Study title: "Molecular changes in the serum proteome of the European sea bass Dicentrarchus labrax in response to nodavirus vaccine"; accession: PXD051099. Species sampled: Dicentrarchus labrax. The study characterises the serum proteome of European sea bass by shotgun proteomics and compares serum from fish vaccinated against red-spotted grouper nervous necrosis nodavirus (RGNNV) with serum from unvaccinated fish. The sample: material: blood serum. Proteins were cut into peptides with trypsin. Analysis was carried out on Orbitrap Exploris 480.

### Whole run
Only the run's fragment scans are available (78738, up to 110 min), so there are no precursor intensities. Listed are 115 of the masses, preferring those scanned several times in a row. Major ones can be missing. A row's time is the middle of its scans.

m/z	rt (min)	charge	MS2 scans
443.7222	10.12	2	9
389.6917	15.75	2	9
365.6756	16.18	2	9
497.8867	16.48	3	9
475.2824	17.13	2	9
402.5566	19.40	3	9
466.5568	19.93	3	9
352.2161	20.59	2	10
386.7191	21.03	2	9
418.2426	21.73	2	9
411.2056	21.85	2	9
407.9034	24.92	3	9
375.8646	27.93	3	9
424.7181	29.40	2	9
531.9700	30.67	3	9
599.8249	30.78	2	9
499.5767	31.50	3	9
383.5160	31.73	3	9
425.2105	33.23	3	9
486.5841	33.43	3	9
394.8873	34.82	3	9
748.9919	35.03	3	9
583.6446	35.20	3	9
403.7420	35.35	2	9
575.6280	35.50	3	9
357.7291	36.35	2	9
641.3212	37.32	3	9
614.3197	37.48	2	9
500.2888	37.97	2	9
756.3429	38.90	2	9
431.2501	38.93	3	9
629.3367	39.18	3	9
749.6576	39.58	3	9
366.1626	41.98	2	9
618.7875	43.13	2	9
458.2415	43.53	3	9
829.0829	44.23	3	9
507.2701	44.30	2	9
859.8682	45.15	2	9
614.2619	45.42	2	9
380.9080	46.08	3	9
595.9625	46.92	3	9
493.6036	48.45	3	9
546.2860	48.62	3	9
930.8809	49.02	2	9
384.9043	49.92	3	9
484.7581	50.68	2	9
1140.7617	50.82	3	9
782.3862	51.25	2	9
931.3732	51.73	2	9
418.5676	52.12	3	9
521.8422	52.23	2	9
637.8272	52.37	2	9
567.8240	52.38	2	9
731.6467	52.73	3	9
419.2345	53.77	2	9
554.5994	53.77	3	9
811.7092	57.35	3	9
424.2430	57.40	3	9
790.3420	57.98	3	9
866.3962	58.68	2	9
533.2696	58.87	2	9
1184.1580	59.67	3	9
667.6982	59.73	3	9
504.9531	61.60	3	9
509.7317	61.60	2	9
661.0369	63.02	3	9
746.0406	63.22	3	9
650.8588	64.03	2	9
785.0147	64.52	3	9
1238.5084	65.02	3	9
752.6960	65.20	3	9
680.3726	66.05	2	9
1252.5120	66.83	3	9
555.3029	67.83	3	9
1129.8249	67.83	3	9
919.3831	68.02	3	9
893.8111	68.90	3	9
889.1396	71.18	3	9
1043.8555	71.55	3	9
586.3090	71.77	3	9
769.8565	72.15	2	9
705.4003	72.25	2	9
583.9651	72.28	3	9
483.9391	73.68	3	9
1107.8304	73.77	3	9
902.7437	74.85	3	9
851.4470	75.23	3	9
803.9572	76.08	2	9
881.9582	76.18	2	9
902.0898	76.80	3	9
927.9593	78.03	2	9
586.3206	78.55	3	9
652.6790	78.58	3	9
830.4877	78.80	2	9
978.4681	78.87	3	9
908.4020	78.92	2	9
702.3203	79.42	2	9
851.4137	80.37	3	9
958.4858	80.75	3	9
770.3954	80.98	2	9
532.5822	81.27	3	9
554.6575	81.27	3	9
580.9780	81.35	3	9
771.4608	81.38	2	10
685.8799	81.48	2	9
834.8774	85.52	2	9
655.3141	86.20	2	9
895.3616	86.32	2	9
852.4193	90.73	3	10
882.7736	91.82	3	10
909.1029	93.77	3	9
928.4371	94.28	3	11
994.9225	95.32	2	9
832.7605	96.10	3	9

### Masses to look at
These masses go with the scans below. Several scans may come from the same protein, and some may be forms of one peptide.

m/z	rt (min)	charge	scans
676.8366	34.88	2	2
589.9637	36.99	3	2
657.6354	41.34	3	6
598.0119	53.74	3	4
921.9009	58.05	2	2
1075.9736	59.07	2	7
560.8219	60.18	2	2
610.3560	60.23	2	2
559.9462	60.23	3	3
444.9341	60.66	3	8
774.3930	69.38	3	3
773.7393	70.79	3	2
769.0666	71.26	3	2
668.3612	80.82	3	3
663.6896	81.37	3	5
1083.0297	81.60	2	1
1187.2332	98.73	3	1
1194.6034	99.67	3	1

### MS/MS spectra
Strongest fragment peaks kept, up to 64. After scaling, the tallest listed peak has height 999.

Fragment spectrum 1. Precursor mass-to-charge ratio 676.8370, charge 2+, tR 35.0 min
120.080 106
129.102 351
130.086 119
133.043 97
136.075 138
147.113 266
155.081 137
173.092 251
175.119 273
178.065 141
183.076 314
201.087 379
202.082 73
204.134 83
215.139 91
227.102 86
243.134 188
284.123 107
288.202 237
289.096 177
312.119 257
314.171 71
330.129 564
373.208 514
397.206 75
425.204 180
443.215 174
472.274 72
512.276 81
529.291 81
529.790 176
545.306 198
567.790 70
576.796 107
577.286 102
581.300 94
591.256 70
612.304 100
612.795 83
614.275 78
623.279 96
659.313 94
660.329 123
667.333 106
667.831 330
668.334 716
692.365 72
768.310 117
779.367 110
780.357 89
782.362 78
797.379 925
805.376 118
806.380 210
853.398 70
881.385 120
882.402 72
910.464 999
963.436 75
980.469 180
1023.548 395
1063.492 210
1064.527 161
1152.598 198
ID: EAELLESYRDK
Confidence: 99%
Peak identities: y1 at 147.113, y4 at 581.300, y5 at 668.334, y6 at 797.379, y7 at 910.464, y8 at 1023.548, y8++ at 512.276, y9 at 1152.598, y9++ at 576.796, b2 at 201.087, b3 at 330.129, b4 at 443.215, y1-H2O at 129.102, y1-NH3 at 130.086, y6-H2O at 779.367, y6-NH3 at 780.357, y9-H2O++ at 567.790, b2-H2O at 183.076, b3-H2O at 312.119, b4-H2O at 425.204, b6-H2O at 667.333, a2 at 173.092, p-H2O++ at 667.831, internal EL-CO at 215.139, internal EL at 243.134, internal AEL at 314.171, Imm-Y at 136.075

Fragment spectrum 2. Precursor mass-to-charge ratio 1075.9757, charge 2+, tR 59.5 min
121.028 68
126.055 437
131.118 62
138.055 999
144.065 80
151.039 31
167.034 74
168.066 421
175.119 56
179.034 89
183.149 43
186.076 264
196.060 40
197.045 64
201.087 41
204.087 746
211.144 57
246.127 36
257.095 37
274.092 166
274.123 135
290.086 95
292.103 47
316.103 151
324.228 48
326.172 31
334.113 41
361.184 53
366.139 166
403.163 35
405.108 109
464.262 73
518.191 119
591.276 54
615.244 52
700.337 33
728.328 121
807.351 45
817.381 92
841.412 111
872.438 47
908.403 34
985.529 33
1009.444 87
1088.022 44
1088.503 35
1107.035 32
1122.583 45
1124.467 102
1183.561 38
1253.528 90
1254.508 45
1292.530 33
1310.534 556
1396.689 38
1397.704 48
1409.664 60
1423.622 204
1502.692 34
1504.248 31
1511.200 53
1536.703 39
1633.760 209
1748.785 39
ID: LC[+57.0215]EDPLLGEDTTSETEGRE
Confidence: 99%
Peak identities: y3 at 361.184, y5 at 591.276, y7 at 807.351, y8 at 908.403, y9 at 1009.444, y10 at 1124.467, y11 at 1253.528, y12 at 1310.534, y13 at 1423.622, y14 at 1536.703, y15 at 1633.760, y15++ at 817.381, y16 at 1748.785, b2 at 274.123, b3 at 403.163, b4 at 518.191, b5 at 615.244, b6 at 728.328, b7 at 841.412, y12-H2O at 1292.530, a2 at 246.127, a6 at 700.337, internal PLL at 324.228, internal DPL at 326.172, internal C[+57.0215]ED at 405.108

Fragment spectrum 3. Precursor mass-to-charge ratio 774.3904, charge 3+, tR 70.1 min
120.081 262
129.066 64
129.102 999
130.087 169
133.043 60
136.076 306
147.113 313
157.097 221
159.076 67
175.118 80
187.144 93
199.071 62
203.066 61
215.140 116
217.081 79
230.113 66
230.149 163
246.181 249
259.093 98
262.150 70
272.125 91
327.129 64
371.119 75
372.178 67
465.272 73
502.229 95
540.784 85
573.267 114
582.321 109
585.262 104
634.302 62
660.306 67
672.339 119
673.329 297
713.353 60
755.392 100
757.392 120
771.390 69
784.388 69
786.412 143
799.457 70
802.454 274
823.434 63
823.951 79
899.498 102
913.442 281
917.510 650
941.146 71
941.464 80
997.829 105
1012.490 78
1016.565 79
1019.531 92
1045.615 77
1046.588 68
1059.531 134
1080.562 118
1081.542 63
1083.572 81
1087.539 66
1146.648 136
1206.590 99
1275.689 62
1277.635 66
ID: RIVGGDDAEVASAPWQVM[+15.9949]LYK
Confidence: 90%
Peak identities: y1 at 147.113, y8 at 1080.562, y8++ at 540.784, b7 at 713.353, b8 at 784.388, b9 at 913.442, b10 at 1012.490, y1-H2O at 129.102, y1-NH3 at 130.087, Imm-Y at 136.076

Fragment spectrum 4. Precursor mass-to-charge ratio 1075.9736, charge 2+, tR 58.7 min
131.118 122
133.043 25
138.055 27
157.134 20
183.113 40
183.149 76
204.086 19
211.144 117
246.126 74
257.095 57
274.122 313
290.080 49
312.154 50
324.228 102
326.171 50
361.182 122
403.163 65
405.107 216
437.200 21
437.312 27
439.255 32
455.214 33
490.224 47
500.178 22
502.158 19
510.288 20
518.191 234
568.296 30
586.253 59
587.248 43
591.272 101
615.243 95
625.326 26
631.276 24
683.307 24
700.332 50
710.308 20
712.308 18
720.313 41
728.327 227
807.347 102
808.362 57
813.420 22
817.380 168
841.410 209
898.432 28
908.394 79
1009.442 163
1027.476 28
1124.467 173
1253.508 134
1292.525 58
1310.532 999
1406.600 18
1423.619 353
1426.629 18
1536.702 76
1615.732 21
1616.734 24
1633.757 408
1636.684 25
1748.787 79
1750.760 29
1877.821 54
Same precursor as scan 2. Shared peaks include that scan's y10, y11, y12, y13, y14, y15, y15++ and y16.
ID: LC[+57.0215]EDPLLGEDTTSETEGRE
Confidence: 99%
Peak identities: y3 at 361.182, y4 at 490.224, y5 at 591.272, y6 at 720.313, y7 at 807.347, y8 at 908.394, y9 at 1009.442, y10 at 1124.467, y11 at 1253.508, y12 at 1310.532, y13 at 1423.619, y13++ at 712.308, y14 at 1536.702, y15 at 1633.757, y15++ at 817.380, y16 at 1748.787, y17 at 1877.821, b2 at 274.122, b3 at 403.163, b4 at 518.191, b5 at 615.243, b6 at 728.327, b7 at 841.410, b8 at 898.432, b9 at 1027.476, y12-H2O at 1292.525, y13-NH3 at 1406.600, y15-H2O at 1615.732, y15-NH3 at 1616.734, b4-H2O at 500.178, a2 at 246.126, a5 at 587.248, a6 at 700.332, a7 at 813.420, internal PL-CO at 183.149, internal PL at 211.144, internal C[+57.0215]E at 290.080, internal PLL at 324.228, internal DPL at 326.171, internal C[+57.0215]ED at 405.107, internal DPLL at 439.255, internal EDPL at 455.214, internal C[+57.0215]EDP at 502.158, internal PLLGE at 510.288, Imm-C(cam) at 133.043

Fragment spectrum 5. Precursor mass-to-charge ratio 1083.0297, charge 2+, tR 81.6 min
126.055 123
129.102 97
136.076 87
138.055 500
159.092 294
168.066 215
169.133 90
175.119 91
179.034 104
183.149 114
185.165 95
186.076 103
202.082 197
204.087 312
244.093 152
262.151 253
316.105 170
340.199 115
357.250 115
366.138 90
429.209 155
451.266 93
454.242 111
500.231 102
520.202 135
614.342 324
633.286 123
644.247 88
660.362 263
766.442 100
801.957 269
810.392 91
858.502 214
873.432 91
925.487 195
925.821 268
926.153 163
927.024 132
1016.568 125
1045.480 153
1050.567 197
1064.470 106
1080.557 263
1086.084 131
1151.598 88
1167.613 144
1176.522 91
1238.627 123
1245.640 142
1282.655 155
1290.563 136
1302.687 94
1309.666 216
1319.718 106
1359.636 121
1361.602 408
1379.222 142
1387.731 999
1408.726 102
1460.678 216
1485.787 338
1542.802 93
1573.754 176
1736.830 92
ID: IVGGDDAEVASAPWQVM[+15.9949]LYK
Confidence: 90%
Peak identities: y8 at 1080.557, y9 at 1151.598, y10 at 1238.627, y11 at 1309.666, y12 at 1408.726, y1-H2O at 129.102, a2 at 185.165, Imm-Y at 136.076, Imm-W at 159.092
Looks chimeric with: SNNLYLVANMGDMQPC[+57.0215]PLK (2+), giving b2 at 202.082, y3 at 357.250, b4 at 429.209, y7 at 873.432, y9 at 1045.480, y10 at 1176.522, y11 at 1290.563, y12 at 1361.602, y13 at 1460.678, y14 at 1573.754, y15 at 1736.830

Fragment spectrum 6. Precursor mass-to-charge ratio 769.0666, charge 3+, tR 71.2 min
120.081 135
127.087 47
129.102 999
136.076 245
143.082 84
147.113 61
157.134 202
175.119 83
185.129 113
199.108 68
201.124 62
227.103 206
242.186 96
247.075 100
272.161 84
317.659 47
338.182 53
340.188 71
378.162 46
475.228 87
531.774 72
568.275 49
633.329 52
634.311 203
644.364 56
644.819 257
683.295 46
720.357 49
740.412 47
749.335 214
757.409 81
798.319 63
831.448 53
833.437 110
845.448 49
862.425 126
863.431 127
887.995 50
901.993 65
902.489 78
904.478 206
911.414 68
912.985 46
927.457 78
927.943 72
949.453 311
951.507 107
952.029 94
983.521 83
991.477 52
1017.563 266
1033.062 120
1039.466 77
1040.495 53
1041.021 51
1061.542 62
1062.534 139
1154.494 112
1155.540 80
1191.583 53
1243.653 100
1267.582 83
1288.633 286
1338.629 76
ID: ALSLDKEFIPEISLDGNKC[+57.0215]R
Confidence: 99%
Peak identities: y1 at 175.119, y5 at 634.311, y5++ at 317.659, y6 at 749.335, y7 at 862.425, y8 at 949.453, y8++ at 475.228, y9 at 1062.534, y9++ at 531.774, y10 at 1191.583, y11 at 1288.633, y11++ at 644.819, b2 at 185.129, b3 at 272.161, b7 at 757.409, b8 at 904.478, b9 at 1017.563, b11 at 1243.653, a2 at 157.134, internal PE-CO at 199.108, internal LS at 201.124, internal PE at 227.103, internal IPE at 340.188, Imm-F at 120.081, y7 iso1 at 863.431

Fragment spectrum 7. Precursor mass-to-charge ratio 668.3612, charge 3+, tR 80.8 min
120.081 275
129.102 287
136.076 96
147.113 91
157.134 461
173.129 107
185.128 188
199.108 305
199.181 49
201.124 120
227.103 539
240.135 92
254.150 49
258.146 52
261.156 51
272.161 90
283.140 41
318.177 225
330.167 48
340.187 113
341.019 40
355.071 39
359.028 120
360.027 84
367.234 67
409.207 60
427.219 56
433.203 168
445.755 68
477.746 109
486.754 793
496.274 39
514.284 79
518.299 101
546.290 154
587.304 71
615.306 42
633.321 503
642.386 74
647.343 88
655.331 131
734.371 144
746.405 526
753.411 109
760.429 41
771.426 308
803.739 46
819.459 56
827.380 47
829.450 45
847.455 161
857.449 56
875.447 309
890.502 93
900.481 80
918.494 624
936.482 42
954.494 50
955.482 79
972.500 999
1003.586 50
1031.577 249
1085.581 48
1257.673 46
ID: unassigned

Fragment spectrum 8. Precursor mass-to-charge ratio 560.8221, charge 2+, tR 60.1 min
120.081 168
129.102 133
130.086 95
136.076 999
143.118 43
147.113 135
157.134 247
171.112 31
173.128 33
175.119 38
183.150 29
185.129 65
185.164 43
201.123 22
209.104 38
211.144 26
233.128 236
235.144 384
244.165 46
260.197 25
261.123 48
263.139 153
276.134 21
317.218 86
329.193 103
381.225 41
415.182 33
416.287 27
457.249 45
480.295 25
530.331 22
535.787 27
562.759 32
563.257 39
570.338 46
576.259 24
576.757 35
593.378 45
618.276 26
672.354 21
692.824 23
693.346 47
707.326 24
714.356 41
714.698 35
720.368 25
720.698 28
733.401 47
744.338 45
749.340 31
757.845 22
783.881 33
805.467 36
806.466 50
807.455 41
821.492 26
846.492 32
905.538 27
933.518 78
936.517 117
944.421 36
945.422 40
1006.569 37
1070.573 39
ID: AIDDIIVHPK
Confidence: 99%
Peak identities: y1 at 147.113, y2 at 244.165, y3 at 381.225, y4 at 480.295, y5 at 593.378, y7 at 821.492, y8 at 936.517, b2 at 185.129, b4 at 415.182, y1-H2O at 129.102, y1-NH3 at 130.086, a2 at 157.134

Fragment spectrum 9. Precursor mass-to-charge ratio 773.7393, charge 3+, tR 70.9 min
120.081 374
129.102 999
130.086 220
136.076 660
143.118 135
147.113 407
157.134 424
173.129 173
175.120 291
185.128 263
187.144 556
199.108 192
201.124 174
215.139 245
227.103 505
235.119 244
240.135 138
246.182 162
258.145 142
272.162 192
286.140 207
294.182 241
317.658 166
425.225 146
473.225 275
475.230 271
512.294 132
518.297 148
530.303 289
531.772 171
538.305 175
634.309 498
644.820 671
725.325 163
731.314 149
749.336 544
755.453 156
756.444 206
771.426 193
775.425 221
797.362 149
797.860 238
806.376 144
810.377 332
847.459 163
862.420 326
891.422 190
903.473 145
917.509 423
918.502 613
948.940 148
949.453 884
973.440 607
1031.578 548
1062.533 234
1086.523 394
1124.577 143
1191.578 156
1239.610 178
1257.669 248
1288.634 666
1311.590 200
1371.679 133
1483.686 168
ID: no peptide assigned

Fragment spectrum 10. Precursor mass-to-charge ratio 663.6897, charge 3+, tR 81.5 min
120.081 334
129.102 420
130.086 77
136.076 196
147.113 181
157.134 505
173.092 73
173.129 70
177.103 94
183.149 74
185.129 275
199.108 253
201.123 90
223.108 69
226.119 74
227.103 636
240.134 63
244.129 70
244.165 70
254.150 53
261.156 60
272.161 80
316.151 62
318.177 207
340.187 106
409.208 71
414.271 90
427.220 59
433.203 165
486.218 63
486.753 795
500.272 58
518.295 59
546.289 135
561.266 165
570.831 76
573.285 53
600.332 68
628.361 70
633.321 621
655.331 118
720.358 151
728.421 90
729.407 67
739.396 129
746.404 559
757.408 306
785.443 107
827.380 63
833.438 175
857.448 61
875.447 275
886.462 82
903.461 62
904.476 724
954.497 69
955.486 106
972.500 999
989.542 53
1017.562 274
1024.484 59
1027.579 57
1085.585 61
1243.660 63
Relative to scan 6, the neutral mass is about 316.13 Da lighter. Shared peaks include that scan's b2, b3, b7, b8, b9 and b11. Shifted by that mass: that scan's y5 to 318.177 (y3 here), y6 to 433.203 (y4 here), y7 to 546.289 (y5 here), y8 to 633.321 (y6 here), y9 to 746.404 (y7 here).
ID: ALSLDKEFIPEISLDGNK
Confidence: 99%
Peak identities: y1 at 147.113, y2 at 261.156, y3 at 318.177, y4 at 433.203, y5 at 546.289, y6 at 633.321, y7 at 746.404, y8 at 875.447, y9 at 972.500, y9++ at 486.753, y10 at 1085.585, b2 at 185.129, b3 at 272.161, b5 at 500.272, b6 at 628.361, b7 at 757.408, b8 at 904.476, b9 at 1017.562, b11 at 1243.660, y1-H2O at 129.102, y1-NH3 at 130.086, y2-NH3 at 244.129, y9-H2O at 954.497, b3-H2O at 254.150, b7-H2O at 739.396, b8-H2O at 886.462, a2 at 157.134, a3 at 244.165, internal LS-CO at 173.129, internal PE-CO at 199.108, internal LS at 201.123, internal PE at 227.103, internal SLD at 316.151, internal IPE at 340.187, internal PEIS at 427.220, internal KEFI at 518.295, internal PEISLD at 655.331, Imm-F at 120.081

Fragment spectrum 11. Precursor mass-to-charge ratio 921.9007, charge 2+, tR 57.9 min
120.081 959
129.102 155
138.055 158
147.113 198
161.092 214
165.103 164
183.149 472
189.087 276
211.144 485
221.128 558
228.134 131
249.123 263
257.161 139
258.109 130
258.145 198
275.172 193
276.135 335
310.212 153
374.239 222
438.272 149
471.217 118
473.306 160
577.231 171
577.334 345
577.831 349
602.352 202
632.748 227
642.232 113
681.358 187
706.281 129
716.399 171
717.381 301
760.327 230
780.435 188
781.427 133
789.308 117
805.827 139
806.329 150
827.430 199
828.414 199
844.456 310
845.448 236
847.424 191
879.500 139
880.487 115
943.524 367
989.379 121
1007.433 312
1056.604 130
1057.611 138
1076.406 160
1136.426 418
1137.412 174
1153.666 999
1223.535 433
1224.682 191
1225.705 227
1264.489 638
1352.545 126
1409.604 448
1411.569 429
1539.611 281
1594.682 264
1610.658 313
ID: TFGQGESEC[+57.0215]GERPLFE
Confidence: 45%
Peak identities: y7 at 847.424, y10 at 1223.535, y12 at 1409.604, y14 at 1594.682, b2 at 249.123, y13-H2O++ at 760.327, a2 at 221.128, Imm-F at 120.081

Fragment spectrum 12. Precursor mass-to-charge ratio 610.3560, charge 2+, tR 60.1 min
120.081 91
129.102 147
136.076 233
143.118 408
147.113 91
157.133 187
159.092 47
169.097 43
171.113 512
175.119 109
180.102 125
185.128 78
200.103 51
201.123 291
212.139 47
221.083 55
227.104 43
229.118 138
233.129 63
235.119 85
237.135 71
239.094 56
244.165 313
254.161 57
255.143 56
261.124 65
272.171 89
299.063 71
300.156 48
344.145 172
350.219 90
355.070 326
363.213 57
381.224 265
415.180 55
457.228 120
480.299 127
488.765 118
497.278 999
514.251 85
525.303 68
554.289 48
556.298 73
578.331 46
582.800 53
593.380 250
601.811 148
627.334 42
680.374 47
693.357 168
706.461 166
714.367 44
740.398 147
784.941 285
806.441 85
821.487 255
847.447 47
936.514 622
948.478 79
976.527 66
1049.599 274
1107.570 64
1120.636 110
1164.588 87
Compared with scan 8, the neutral mass is about 99.07 Da heavier. The peaks in common include that scan's y1, y2, y3, y5, y7 and y8. Shifted by that mass: that scan's b4 to 514.251 (b5 here).
ID: VAIDDIIVHPK
Confidence: 99%
Peak identities: y1 at 147.113, y2 at 244.165, y3 at 381.224, y5 at 593.380, y6 at 706.461, y7 at 821.487, y8 at 936.514, y9 at 1049.599, y9++ at 525.303, y10 at 1120.636, b2 at 171.113, b5 at 514.251, b6 at 627.334, y1-H2O at 129.102, y3-H2O at 363.213, a2 at 143.118, internal AID at 300.156, internal IDD at 344.145, internal IVH at 350.219, internal AIDD at 415.180, internal IDDI at 457.228

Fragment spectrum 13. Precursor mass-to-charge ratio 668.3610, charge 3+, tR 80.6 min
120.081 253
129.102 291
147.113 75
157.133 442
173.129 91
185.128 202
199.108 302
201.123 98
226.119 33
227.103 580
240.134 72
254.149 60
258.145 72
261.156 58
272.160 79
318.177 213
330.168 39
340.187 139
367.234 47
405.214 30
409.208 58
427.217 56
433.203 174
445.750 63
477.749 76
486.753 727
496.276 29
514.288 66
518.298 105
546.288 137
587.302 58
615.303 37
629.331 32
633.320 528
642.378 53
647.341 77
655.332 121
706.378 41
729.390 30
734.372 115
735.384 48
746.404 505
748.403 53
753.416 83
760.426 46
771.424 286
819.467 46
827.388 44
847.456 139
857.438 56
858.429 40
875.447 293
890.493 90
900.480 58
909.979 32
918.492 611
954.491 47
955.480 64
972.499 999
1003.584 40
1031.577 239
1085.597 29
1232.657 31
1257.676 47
ID: unassigned

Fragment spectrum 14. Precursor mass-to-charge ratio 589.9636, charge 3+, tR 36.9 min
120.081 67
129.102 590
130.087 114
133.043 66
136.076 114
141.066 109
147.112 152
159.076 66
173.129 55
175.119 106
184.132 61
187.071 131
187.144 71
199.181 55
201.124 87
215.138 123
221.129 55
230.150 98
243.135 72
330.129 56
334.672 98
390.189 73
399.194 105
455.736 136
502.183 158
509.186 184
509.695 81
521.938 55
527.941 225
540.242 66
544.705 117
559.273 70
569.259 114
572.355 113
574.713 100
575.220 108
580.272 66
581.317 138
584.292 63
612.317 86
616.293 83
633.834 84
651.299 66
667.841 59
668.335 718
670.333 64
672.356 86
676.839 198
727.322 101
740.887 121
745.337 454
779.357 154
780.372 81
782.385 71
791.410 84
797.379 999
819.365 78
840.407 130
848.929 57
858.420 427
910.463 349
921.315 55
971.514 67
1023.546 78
Against scan 1, the neutral mass is about 415.21 Da heavier. Shared peaks include scan 1's y1, y5, y6, y7 and y8. Moved by the same mass: scan 1's b2 to 616.293 (b6 here), b3 to 745.337 (b7 here), b4 to 858.420 (b8 here).
ID: ADTKEAELLESYRDK
Confidence: 99%
Peak identities: y1 at 147.112, y5 at 668.335, y5++ at 334.672, y6 at 797.379, y6++ at 399.194, y7 at 910.463, y7++ at 455.736, y8 at 1023.546, y10++ at 612.317, y11++ at 676.839, y12++ at 740.887, y13++ at 791.410, y13+++ at 527.941, y14++ at 848.929, b2 at 187.071, b6 at 616.293, b7 at 745.337, b8 at 858.420, y1-H2O at 129.102, y1-NH3 at 130.087, y6-H2O++ at 390.189, b7-H2O at 727.322, b8-H2O at 840.407, a2 at 159.076, p-NH3+++ at 584.292, internal EL-CO at 215.138, internal TK at 230.150, internal EL at 243.135, internal EAE at 330.129, Imm-Y at 136.076

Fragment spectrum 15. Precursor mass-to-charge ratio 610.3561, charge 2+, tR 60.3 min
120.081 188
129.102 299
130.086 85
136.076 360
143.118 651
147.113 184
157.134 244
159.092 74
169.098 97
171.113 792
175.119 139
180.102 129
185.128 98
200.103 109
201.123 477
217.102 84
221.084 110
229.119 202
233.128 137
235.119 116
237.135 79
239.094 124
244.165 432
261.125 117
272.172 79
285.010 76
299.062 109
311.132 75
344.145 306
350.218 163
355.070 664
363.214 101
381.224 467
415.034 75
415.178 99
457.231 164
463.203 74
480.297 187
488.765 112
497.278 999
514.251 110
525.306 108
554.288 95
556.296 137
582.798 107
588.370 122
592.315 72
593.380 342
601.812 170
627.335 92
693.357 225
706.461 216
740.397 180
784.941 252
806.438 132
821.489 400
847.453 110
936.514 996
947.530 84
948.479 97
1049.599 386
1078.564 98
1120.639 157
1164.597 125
Same precursor as scan 12 and at about the same time. Shared peaks include scan 12's y3, y5, y6, y7, y8, y9, y9++ and y10.
ID: VAIDDIIVHPK
Confidence: 99%
Peak identities: y1 at 147.113, y2 at 244.165, y3 at 381.224, y4 at 480.297, y5 at 593.380, y6 at 706.461, y7 at 821.489, y8 at 936.514, y9 at 1049.599, y9++ at 525.306, y10 at 1120.639, b2 at 171.113, b5 at 514.251, b6 at 627.335, y1-H2O at 129.102, y1-NH3 at 130.086, y3-H2O at 363.214, a2 at 143.118, internal AI-CO at 157.134, internal AI at 185.128, internal ID-CO at 201.123, internal ID at 229.119, internal HP at 235.119, internal VH at 237.135, internal IDD at 344.145, internal IVH at 350.218, internal IDDI at 457.231

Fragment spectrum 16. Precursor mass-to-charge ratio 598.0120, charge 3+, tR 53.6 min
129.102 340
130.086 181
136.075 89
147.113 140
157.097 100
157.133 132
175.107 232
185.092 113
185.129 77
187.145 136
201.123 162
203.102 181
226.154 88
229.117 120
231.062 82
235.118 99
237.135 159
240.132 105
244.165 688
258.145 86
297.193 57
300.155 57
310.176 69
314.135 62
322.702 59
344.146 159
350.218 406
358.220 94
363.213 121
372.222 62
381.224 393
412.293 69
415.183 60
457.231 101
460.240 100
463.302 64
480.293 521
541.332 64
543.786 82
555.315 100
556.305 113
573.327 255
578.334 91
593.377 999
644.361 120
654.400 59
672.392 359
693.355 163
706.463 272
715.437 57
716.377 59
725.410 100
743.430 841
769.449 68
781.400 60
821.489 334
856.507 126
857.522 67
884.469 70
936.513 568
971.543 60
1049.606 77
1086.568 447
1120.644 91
Relative to scan 15, the neutral mass is about 572.32 Da heavier. Recurring here: scan 15's y3, y4, y5, y6, y7, y8, y9 and y10. Shifted by that mass: scan 15's b2 to 743.430 (b7 here), b5 to 1086.568 (b10 here).
ID: TTEKIVAIDDIIVHPK
Confidence: 99%
Peak identities: y1 at 147.113, y2 at 244.165, y3 at 381.224, y4 at 480.293, y5 at 593.377, y5++ at 297.193, y6 at 706.463, y7 at 821.489, y8 at 936.513, y9 at 1049.606, y10 at 1120.644, b2 at 203.102, b4 at 460.240, b5 at 573.327, b6 at 672.392, b7 at 743.430, b7++ at 372.222, b8 at 856.507, b9 at 971.543, b10 at 1086.568, b10++ at 543.786, y1-H2O at 129.102, y1-NH3 at 130.086, y2-H2O at 226.154, b2-H2O at 185.092, b3-H2O at 314.135, b5-H2O at 555.315, b5-NH3 at 556.305, b7-H2O at 725.410, b7-H2O++ at 363.213, a2 at 175.107, a7 at 715.437, internal AI-CO at 157.133, internal AI at 185.129, internal ID-CO at 201.123, internal ID at 229.117, internal DD at 231.062, internal HP at 235.118, internal VH at 237.135, internal EK-H2O at 240.132, internal EK at 258.145, internal AID at 300.155, internal IDD at 344.146, internal IVH at 350.218, internal KIVA at 412.293, internal AIDD at 415.183, internal IDDI at 457.231, internal IIVH at 463.302

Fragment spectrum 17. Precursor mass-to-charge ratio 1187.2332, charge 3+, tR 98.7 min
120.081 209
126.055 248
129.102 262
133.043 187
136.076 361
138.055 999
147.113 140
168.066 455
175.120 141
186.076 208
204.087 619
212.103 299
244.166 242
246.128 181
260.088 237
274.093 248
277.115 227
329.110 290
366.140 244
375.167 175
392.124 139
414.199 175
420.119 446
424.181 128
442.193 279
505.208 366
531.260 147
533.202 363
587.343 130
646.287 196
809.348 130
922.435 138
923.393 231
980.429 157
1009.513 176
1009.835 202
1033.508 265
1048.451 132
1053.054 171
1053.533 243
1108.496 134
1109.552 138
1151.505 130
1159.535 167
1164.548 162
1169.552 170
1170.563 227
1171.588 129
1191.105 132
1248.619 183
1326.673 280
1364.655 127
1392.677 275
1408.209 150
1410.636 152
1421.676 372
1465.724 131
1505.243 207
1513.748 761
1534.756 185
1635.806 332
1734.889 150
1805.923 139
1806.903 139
ID: SGDC[+57.0215]LPNYGVDYIGELAVTLGGHTC[+57.0215]LQWTHPK as its M+1 isotope
Confidence: 99%
Peak identities: y1 at 147.113, y2 at 244.166, y9 at 1170.563, y11 at 1364.655, y12 at 1421.676, y13 at 1534.756, y14 at 1635.806, y15 at 1734.889, y16 at 1805.923, y21++ at 1191.105, y22++ at 1248.619, y24++ at 1326.673, y25++ at 1408.209, y27++ at 1513.748, b3 at 260.088, b4 at 420.119, b5 at 533.202, y1-H2O at 129.102, y27-NH3++ at 1505.243, a4 at 392.124, a5 at 505.208, internal PNY at 375.167, internal PNYGV at 531.260, internal PNYGVD at 646.287, Imm-C(cam) at 133.043, Imm-Y at 136.076

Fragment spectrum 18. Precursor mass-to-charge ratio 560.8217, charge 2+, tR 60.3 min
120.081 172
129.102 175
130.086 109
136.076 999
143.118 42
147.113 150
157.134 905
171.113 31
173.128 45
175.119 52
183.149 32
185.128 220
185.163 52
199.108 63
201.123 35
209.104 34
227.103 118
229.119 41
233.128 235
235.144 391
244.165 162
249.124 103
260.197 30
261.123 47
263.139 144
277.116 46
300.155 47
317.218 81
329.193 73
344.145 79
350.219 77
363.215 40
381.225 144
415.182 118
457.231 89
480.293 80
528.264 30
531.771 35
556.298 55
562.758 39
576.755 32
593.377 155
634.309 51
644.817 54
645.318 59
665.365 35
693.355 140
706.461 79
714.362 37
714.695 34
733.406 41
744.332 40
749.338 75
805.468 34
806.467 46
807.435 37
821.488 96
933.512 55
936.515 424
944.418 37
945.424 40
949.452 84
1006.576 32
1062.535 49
The same precursor as scan 8 and at about the same time. Recurring here: that scan's b4, y1, y2, y3, y4, y5, y7 and y8.
ID: AIDDIIVHPK
Confidence: 99%
Peak identities: y1 at 147.113, y2 at 244.165, y3 at 381.225, y4 at 480.293, y5 at 593.377, y6 at 706.461, y7 at 821.488, y8 at 936.515, b2 at 185.128, b3 at 300.155, b4 at 415.182, b5 at 528.264, y1-H2O at 129.102, y1-NH3 at 130.086, y3-H2O at 363.215, a2 at 157.134, internal IDD at 344.145, internal IVH at 350.219, internal IDDI at 457.231

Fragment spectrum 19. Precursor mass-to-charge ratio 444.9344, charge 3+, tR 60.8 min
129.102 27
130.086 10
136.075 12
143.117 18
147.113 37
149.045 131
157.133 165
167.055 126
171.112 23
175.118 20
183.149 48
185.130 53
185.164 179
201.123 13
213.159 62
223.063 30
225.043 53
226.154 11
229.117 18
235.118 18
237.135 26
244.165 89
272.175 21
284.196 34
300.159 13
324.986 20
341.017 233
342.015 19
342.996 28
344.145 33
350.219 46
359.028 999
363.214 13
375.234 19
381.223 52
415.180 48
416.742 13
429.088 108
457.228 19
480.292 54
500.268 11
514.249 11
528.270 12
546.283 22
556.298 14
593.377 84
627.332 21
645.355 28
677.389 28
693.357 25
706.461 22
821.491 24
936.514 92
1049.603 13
Against scan 15, this peptide measures about 113.08 Da heavier. Recurring here: that scan's y2, y3, y4, y5, y6, y7, y8 and y9. Moved by the same mass: scan 15's b2 to 284.196 (b3 here), b5 to 627.332 (b6 here).
ID: IVAIDDIIVHPK
Confidence: 99%
Peak identities: y1 at 147.113, y2 at 244.165, y3 at 381.223, y4 at 480.292, y5 at 593.377, y6 at 706.461, y7 at 821.491, y8 at 936.514, y9 at 1049.603, b2 at 213.159, b3 at 284.196, b6 at 627.332, y1-H2O at 129.102, y1-NH3 at 130.086, y2-H2O at 226.154, y3-H2O at 363.214, a2 at 185.164, internal IDD at 344.145, internal IVH at 350.219, internal AIDD at 415.180, internal IDDI at 457.228

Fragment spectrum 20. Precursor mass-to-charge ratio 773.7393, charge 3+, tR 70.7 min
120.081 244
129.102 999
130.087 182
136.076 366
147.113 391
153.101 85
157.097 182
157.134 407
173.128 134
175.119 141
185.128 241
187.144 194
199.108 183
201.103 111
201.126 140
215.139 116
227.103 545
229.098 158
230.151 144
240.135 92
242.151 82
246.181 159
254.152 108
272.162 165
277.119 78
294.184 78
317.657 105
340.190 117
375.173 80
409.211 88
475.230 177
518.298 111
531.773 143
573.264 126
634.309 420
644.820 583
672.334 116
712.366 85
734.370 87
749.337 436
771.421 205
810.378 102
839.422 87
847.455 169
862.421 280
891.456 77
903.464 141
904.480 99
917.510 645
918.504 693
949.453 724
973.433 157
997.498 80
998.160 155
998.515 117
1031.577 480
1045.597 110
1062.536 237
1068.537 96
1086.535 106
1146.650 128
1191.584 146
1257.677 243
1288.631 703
ID: not identified

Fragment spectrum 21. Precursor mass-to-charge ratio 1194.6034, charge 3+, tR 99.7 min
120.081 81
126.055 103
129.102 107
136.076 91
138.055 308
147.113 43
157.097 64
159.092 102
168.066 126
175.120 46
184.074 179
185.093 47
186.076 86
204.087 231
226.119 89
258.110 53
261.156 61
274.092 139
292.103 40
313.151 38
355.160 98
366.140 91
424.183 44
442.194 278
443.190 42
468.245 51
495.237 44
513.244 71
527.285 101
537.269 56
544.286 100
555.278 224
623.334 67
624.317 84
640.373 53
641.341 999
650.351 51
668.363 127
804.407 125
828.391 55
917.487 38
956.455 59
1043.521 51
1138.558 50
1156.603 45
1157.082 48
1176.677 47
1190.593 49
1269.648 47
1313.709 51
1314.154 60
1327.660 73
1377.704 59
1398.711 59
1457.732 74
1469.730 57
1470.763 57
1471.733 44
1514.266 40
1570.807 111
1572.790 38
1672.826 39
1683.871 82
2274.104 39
ID: SPQELLC[+57.0215]GASLISDQWILTAAHC[+57.0215]ILYPPWNK
Confidence: 99%
Peak identities: y1 at 147.113, y2 at 261.156, y4 at 544.286, y5 at 641.341, y6 at 804.407, y7 at 917.487, y9 at 1190.593, y10 at 1327.660, y11 at 1398.711, y12 at 1469.730, y13 at 1570.807, y14 at 1683.871, y19++ at 1157.082, y24++ at 1377.704, y25++ at 1457.732, y26++ at 1514.266, b2 at 185.093, b3 at 313.151, b4 at 442.194, b5 at 555.278, b6 at 668.363, b7 at 828.391, b9 at 956.455, b12 at 1269.648, b14 at 1471.733, y1-H2O at 129.102, y5-NH3 at 624.317, b4-H2O at 424.183, b5-H2O at 537.269, b6-H2O at 650.351, b11-H2O at 1138.558, a2 at 157.097, a5 at 527.285, internal PQ at 226.119, internal QE at 258.110, internal PQE at 355.160, internal PQEL at 468.245, internal PPWN at 495.237, Imm-Y at 136.076, Imm-W at 159.092

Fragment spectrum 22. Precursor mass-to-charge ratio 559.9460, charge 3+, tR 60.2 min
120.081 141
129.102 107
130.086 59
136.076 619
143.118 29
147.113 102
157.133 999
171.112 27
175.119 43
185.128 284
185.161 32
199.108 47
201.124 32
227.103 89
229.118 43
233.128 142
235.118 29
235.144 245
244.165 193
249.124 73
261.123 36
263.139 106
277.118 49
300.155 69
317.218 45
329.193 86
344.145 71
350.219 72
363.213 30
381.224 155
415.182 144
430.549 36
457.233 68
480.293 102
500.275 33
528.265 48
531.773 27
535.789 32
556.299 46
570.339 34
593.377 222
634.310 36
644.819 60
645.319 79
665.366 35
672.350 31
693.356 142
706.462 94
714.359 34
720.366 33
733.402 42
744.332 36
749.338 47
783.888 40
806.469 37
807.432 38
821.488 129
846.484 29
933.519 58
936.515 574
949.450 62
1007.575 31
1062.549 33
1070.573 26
Compared with scan 6, the neutral mass is about 627.36 Da lighter. Shared peaks include that scan's y1, y5, y6, y8, y9, y9++ and y11++. Moved by the same mass: scan 6's b8 to 277.118 (b2 here).
ID: EFIPEISLDGNKC[+57.0215]R
Confidence: 90%
Peak identities: y1 at 175.119, y5 at 634.310, y6 at 749.338, y8 at 949.450, y9 at 1062.549, y9++ at 531.773, y11++ at 644.819, b2 at 277.118, b12++ at 672.350, a2 at 249.124, Imm-F at 120.081, y11++ iso1 at 645.319
Looks chimeric with: LGFYEHSLYLQPGR (3+), giving b2 at 171.112, y3 at 329.193, y5 at 570.339, y6 at 733.402, y7 at 846.484, y8 at 933.519, y9 at 1070.573

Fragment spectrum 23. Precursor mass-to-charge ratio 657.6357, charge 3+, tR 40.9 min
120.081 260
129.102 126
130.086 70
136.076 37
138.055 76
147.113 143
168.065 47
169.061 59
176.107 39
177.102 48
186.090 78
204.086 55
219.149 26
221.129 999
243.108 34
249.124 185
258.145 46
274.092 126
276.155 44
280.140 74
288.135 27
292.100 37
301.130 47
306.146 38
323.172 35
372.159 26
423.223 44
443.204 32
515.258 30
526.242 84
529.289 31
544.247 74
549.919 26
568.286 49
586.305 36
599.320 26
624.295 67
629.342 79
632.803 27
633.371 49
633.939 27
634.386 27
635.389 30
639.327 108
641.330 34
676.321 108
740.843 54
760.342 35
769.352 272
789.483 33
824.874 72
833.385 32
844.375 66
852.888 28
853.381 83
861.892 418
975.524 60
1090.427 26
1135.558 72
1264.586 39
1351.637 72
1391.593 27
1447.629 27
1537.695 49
ID: TFGQGESEC[+57.0215]GERPLFEK
Confidence: 99%
Peak identities: y1 at 147.113, y2 at 276.155, y3 at 423.223, y8 at 975.524, y9 at 1135.558, y9++ at 568.286, y10 at 1264.586, y10++ at 632.803, y11 at 1351.637, y11++ at 676.321, y12++ at 740.843, y13 at 1537.695, y13++ at 769.352, y14++ at 833.385, y15++ at 861.892, b2 at 249.124, b3 at 306.146, y1-H2O at 129.102, y1-NH3 at 130.086, y2-H2O at 258.145, y10-NH3++ at 624.295, y13-H2O++ at 760.342, y14-NH3++ at 824.874, y15-H2O++ at 852.888, y15-NH3++ at 853.381, b3-H2O at 288.135, a2 at 221.129, internal GQ at 186.090, internal GQG at 243.108, Imm-F at 120.081

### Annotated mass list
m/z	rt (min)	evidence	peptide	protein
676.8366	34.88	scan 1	EAELLESYRDK	Prothrombin (A0A8C4GZG9)
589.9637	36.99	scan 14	ADTKEAELLESYRDK	Prothrombin (A0A8C4GZG9)
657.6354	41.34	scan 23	TFGQGESEC[+57.0215]GERPLFEK	Prothrombin (A0A8C4GZG9)
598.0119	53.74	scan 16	TTEKIVAIDDIIVHPK	Prothrombin (A0A8C4GZG9)
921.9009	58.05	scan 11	TFGQGESEC[+57.0215]GERPLFE (only a guess)	Prothrombin (A0A8C4GZG9), if the peptide is right
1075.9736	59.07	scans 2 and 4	LC[+57.0215]EDPLLGEDTTSETEGRE	Prothrombin (A0A8C4GZG9)
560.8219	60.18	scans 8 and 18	AIDDIIVHPK	Prothrombin (A0A8C4GZG9)
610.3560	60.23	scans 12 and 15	VAIDDIIVHPK	Prothrombin (A0A8C4GZG9)
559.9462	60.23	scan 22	EFIPEISLDGNKC[+57.0215]R	Prothrombin (A0A8C4GZG9)
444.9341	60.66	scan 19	IVAIDDIIVHPK	Prothrombin (A0A8C4GZG9)
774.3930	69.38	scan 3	RIVGGDDAEVASAPWQVM[+15.9949]LYK	Prothrombin (A0A8C4GZG9)
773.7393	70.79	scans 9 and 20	unknown	-
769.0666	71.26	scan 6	ALSLDKEFIPEISLDGNKC[+57.0215]R	Prothrombin (A0A8C4GZG9)
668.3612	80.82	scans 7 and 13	unknown	-
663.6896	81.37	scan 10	ALSLDKEFIPEISLDGNK	Prothrombin (A0A8C4GZG9)
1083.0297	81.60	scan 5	IVGGDDAEVASAPWQVM[+15.9949]LYK	Prothrombin (A0A8C4GZG9)
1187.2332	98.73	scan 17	SGDC[+57.0215]LPNYGVDYIGELAVTLGGHTC[+57.0215]LQWTHPK as its M+1 isotope	Prothrombin (A0A8C4GZG9)
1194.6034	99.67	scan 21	SPQELLC[+57.0215]GASLISDQWILTAAHC[+57.0215]ILYPPWNK	Prothrombin (A0A8C4GZG9)

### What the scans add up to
- Scans 1, 2, 3, 4, 5, 6, 8, 10, 12, 14, 15, 16, 17, 18, 19, 21, 22 and 23: 15 peptides of Prothrombin (f2, A0A8C4GZG9). These scans cover residues 206-237, 240-259, 287-305, 321-337, 341-376, 378-408 and 430-445 of its 618 residues. Scan 11 may belong here too.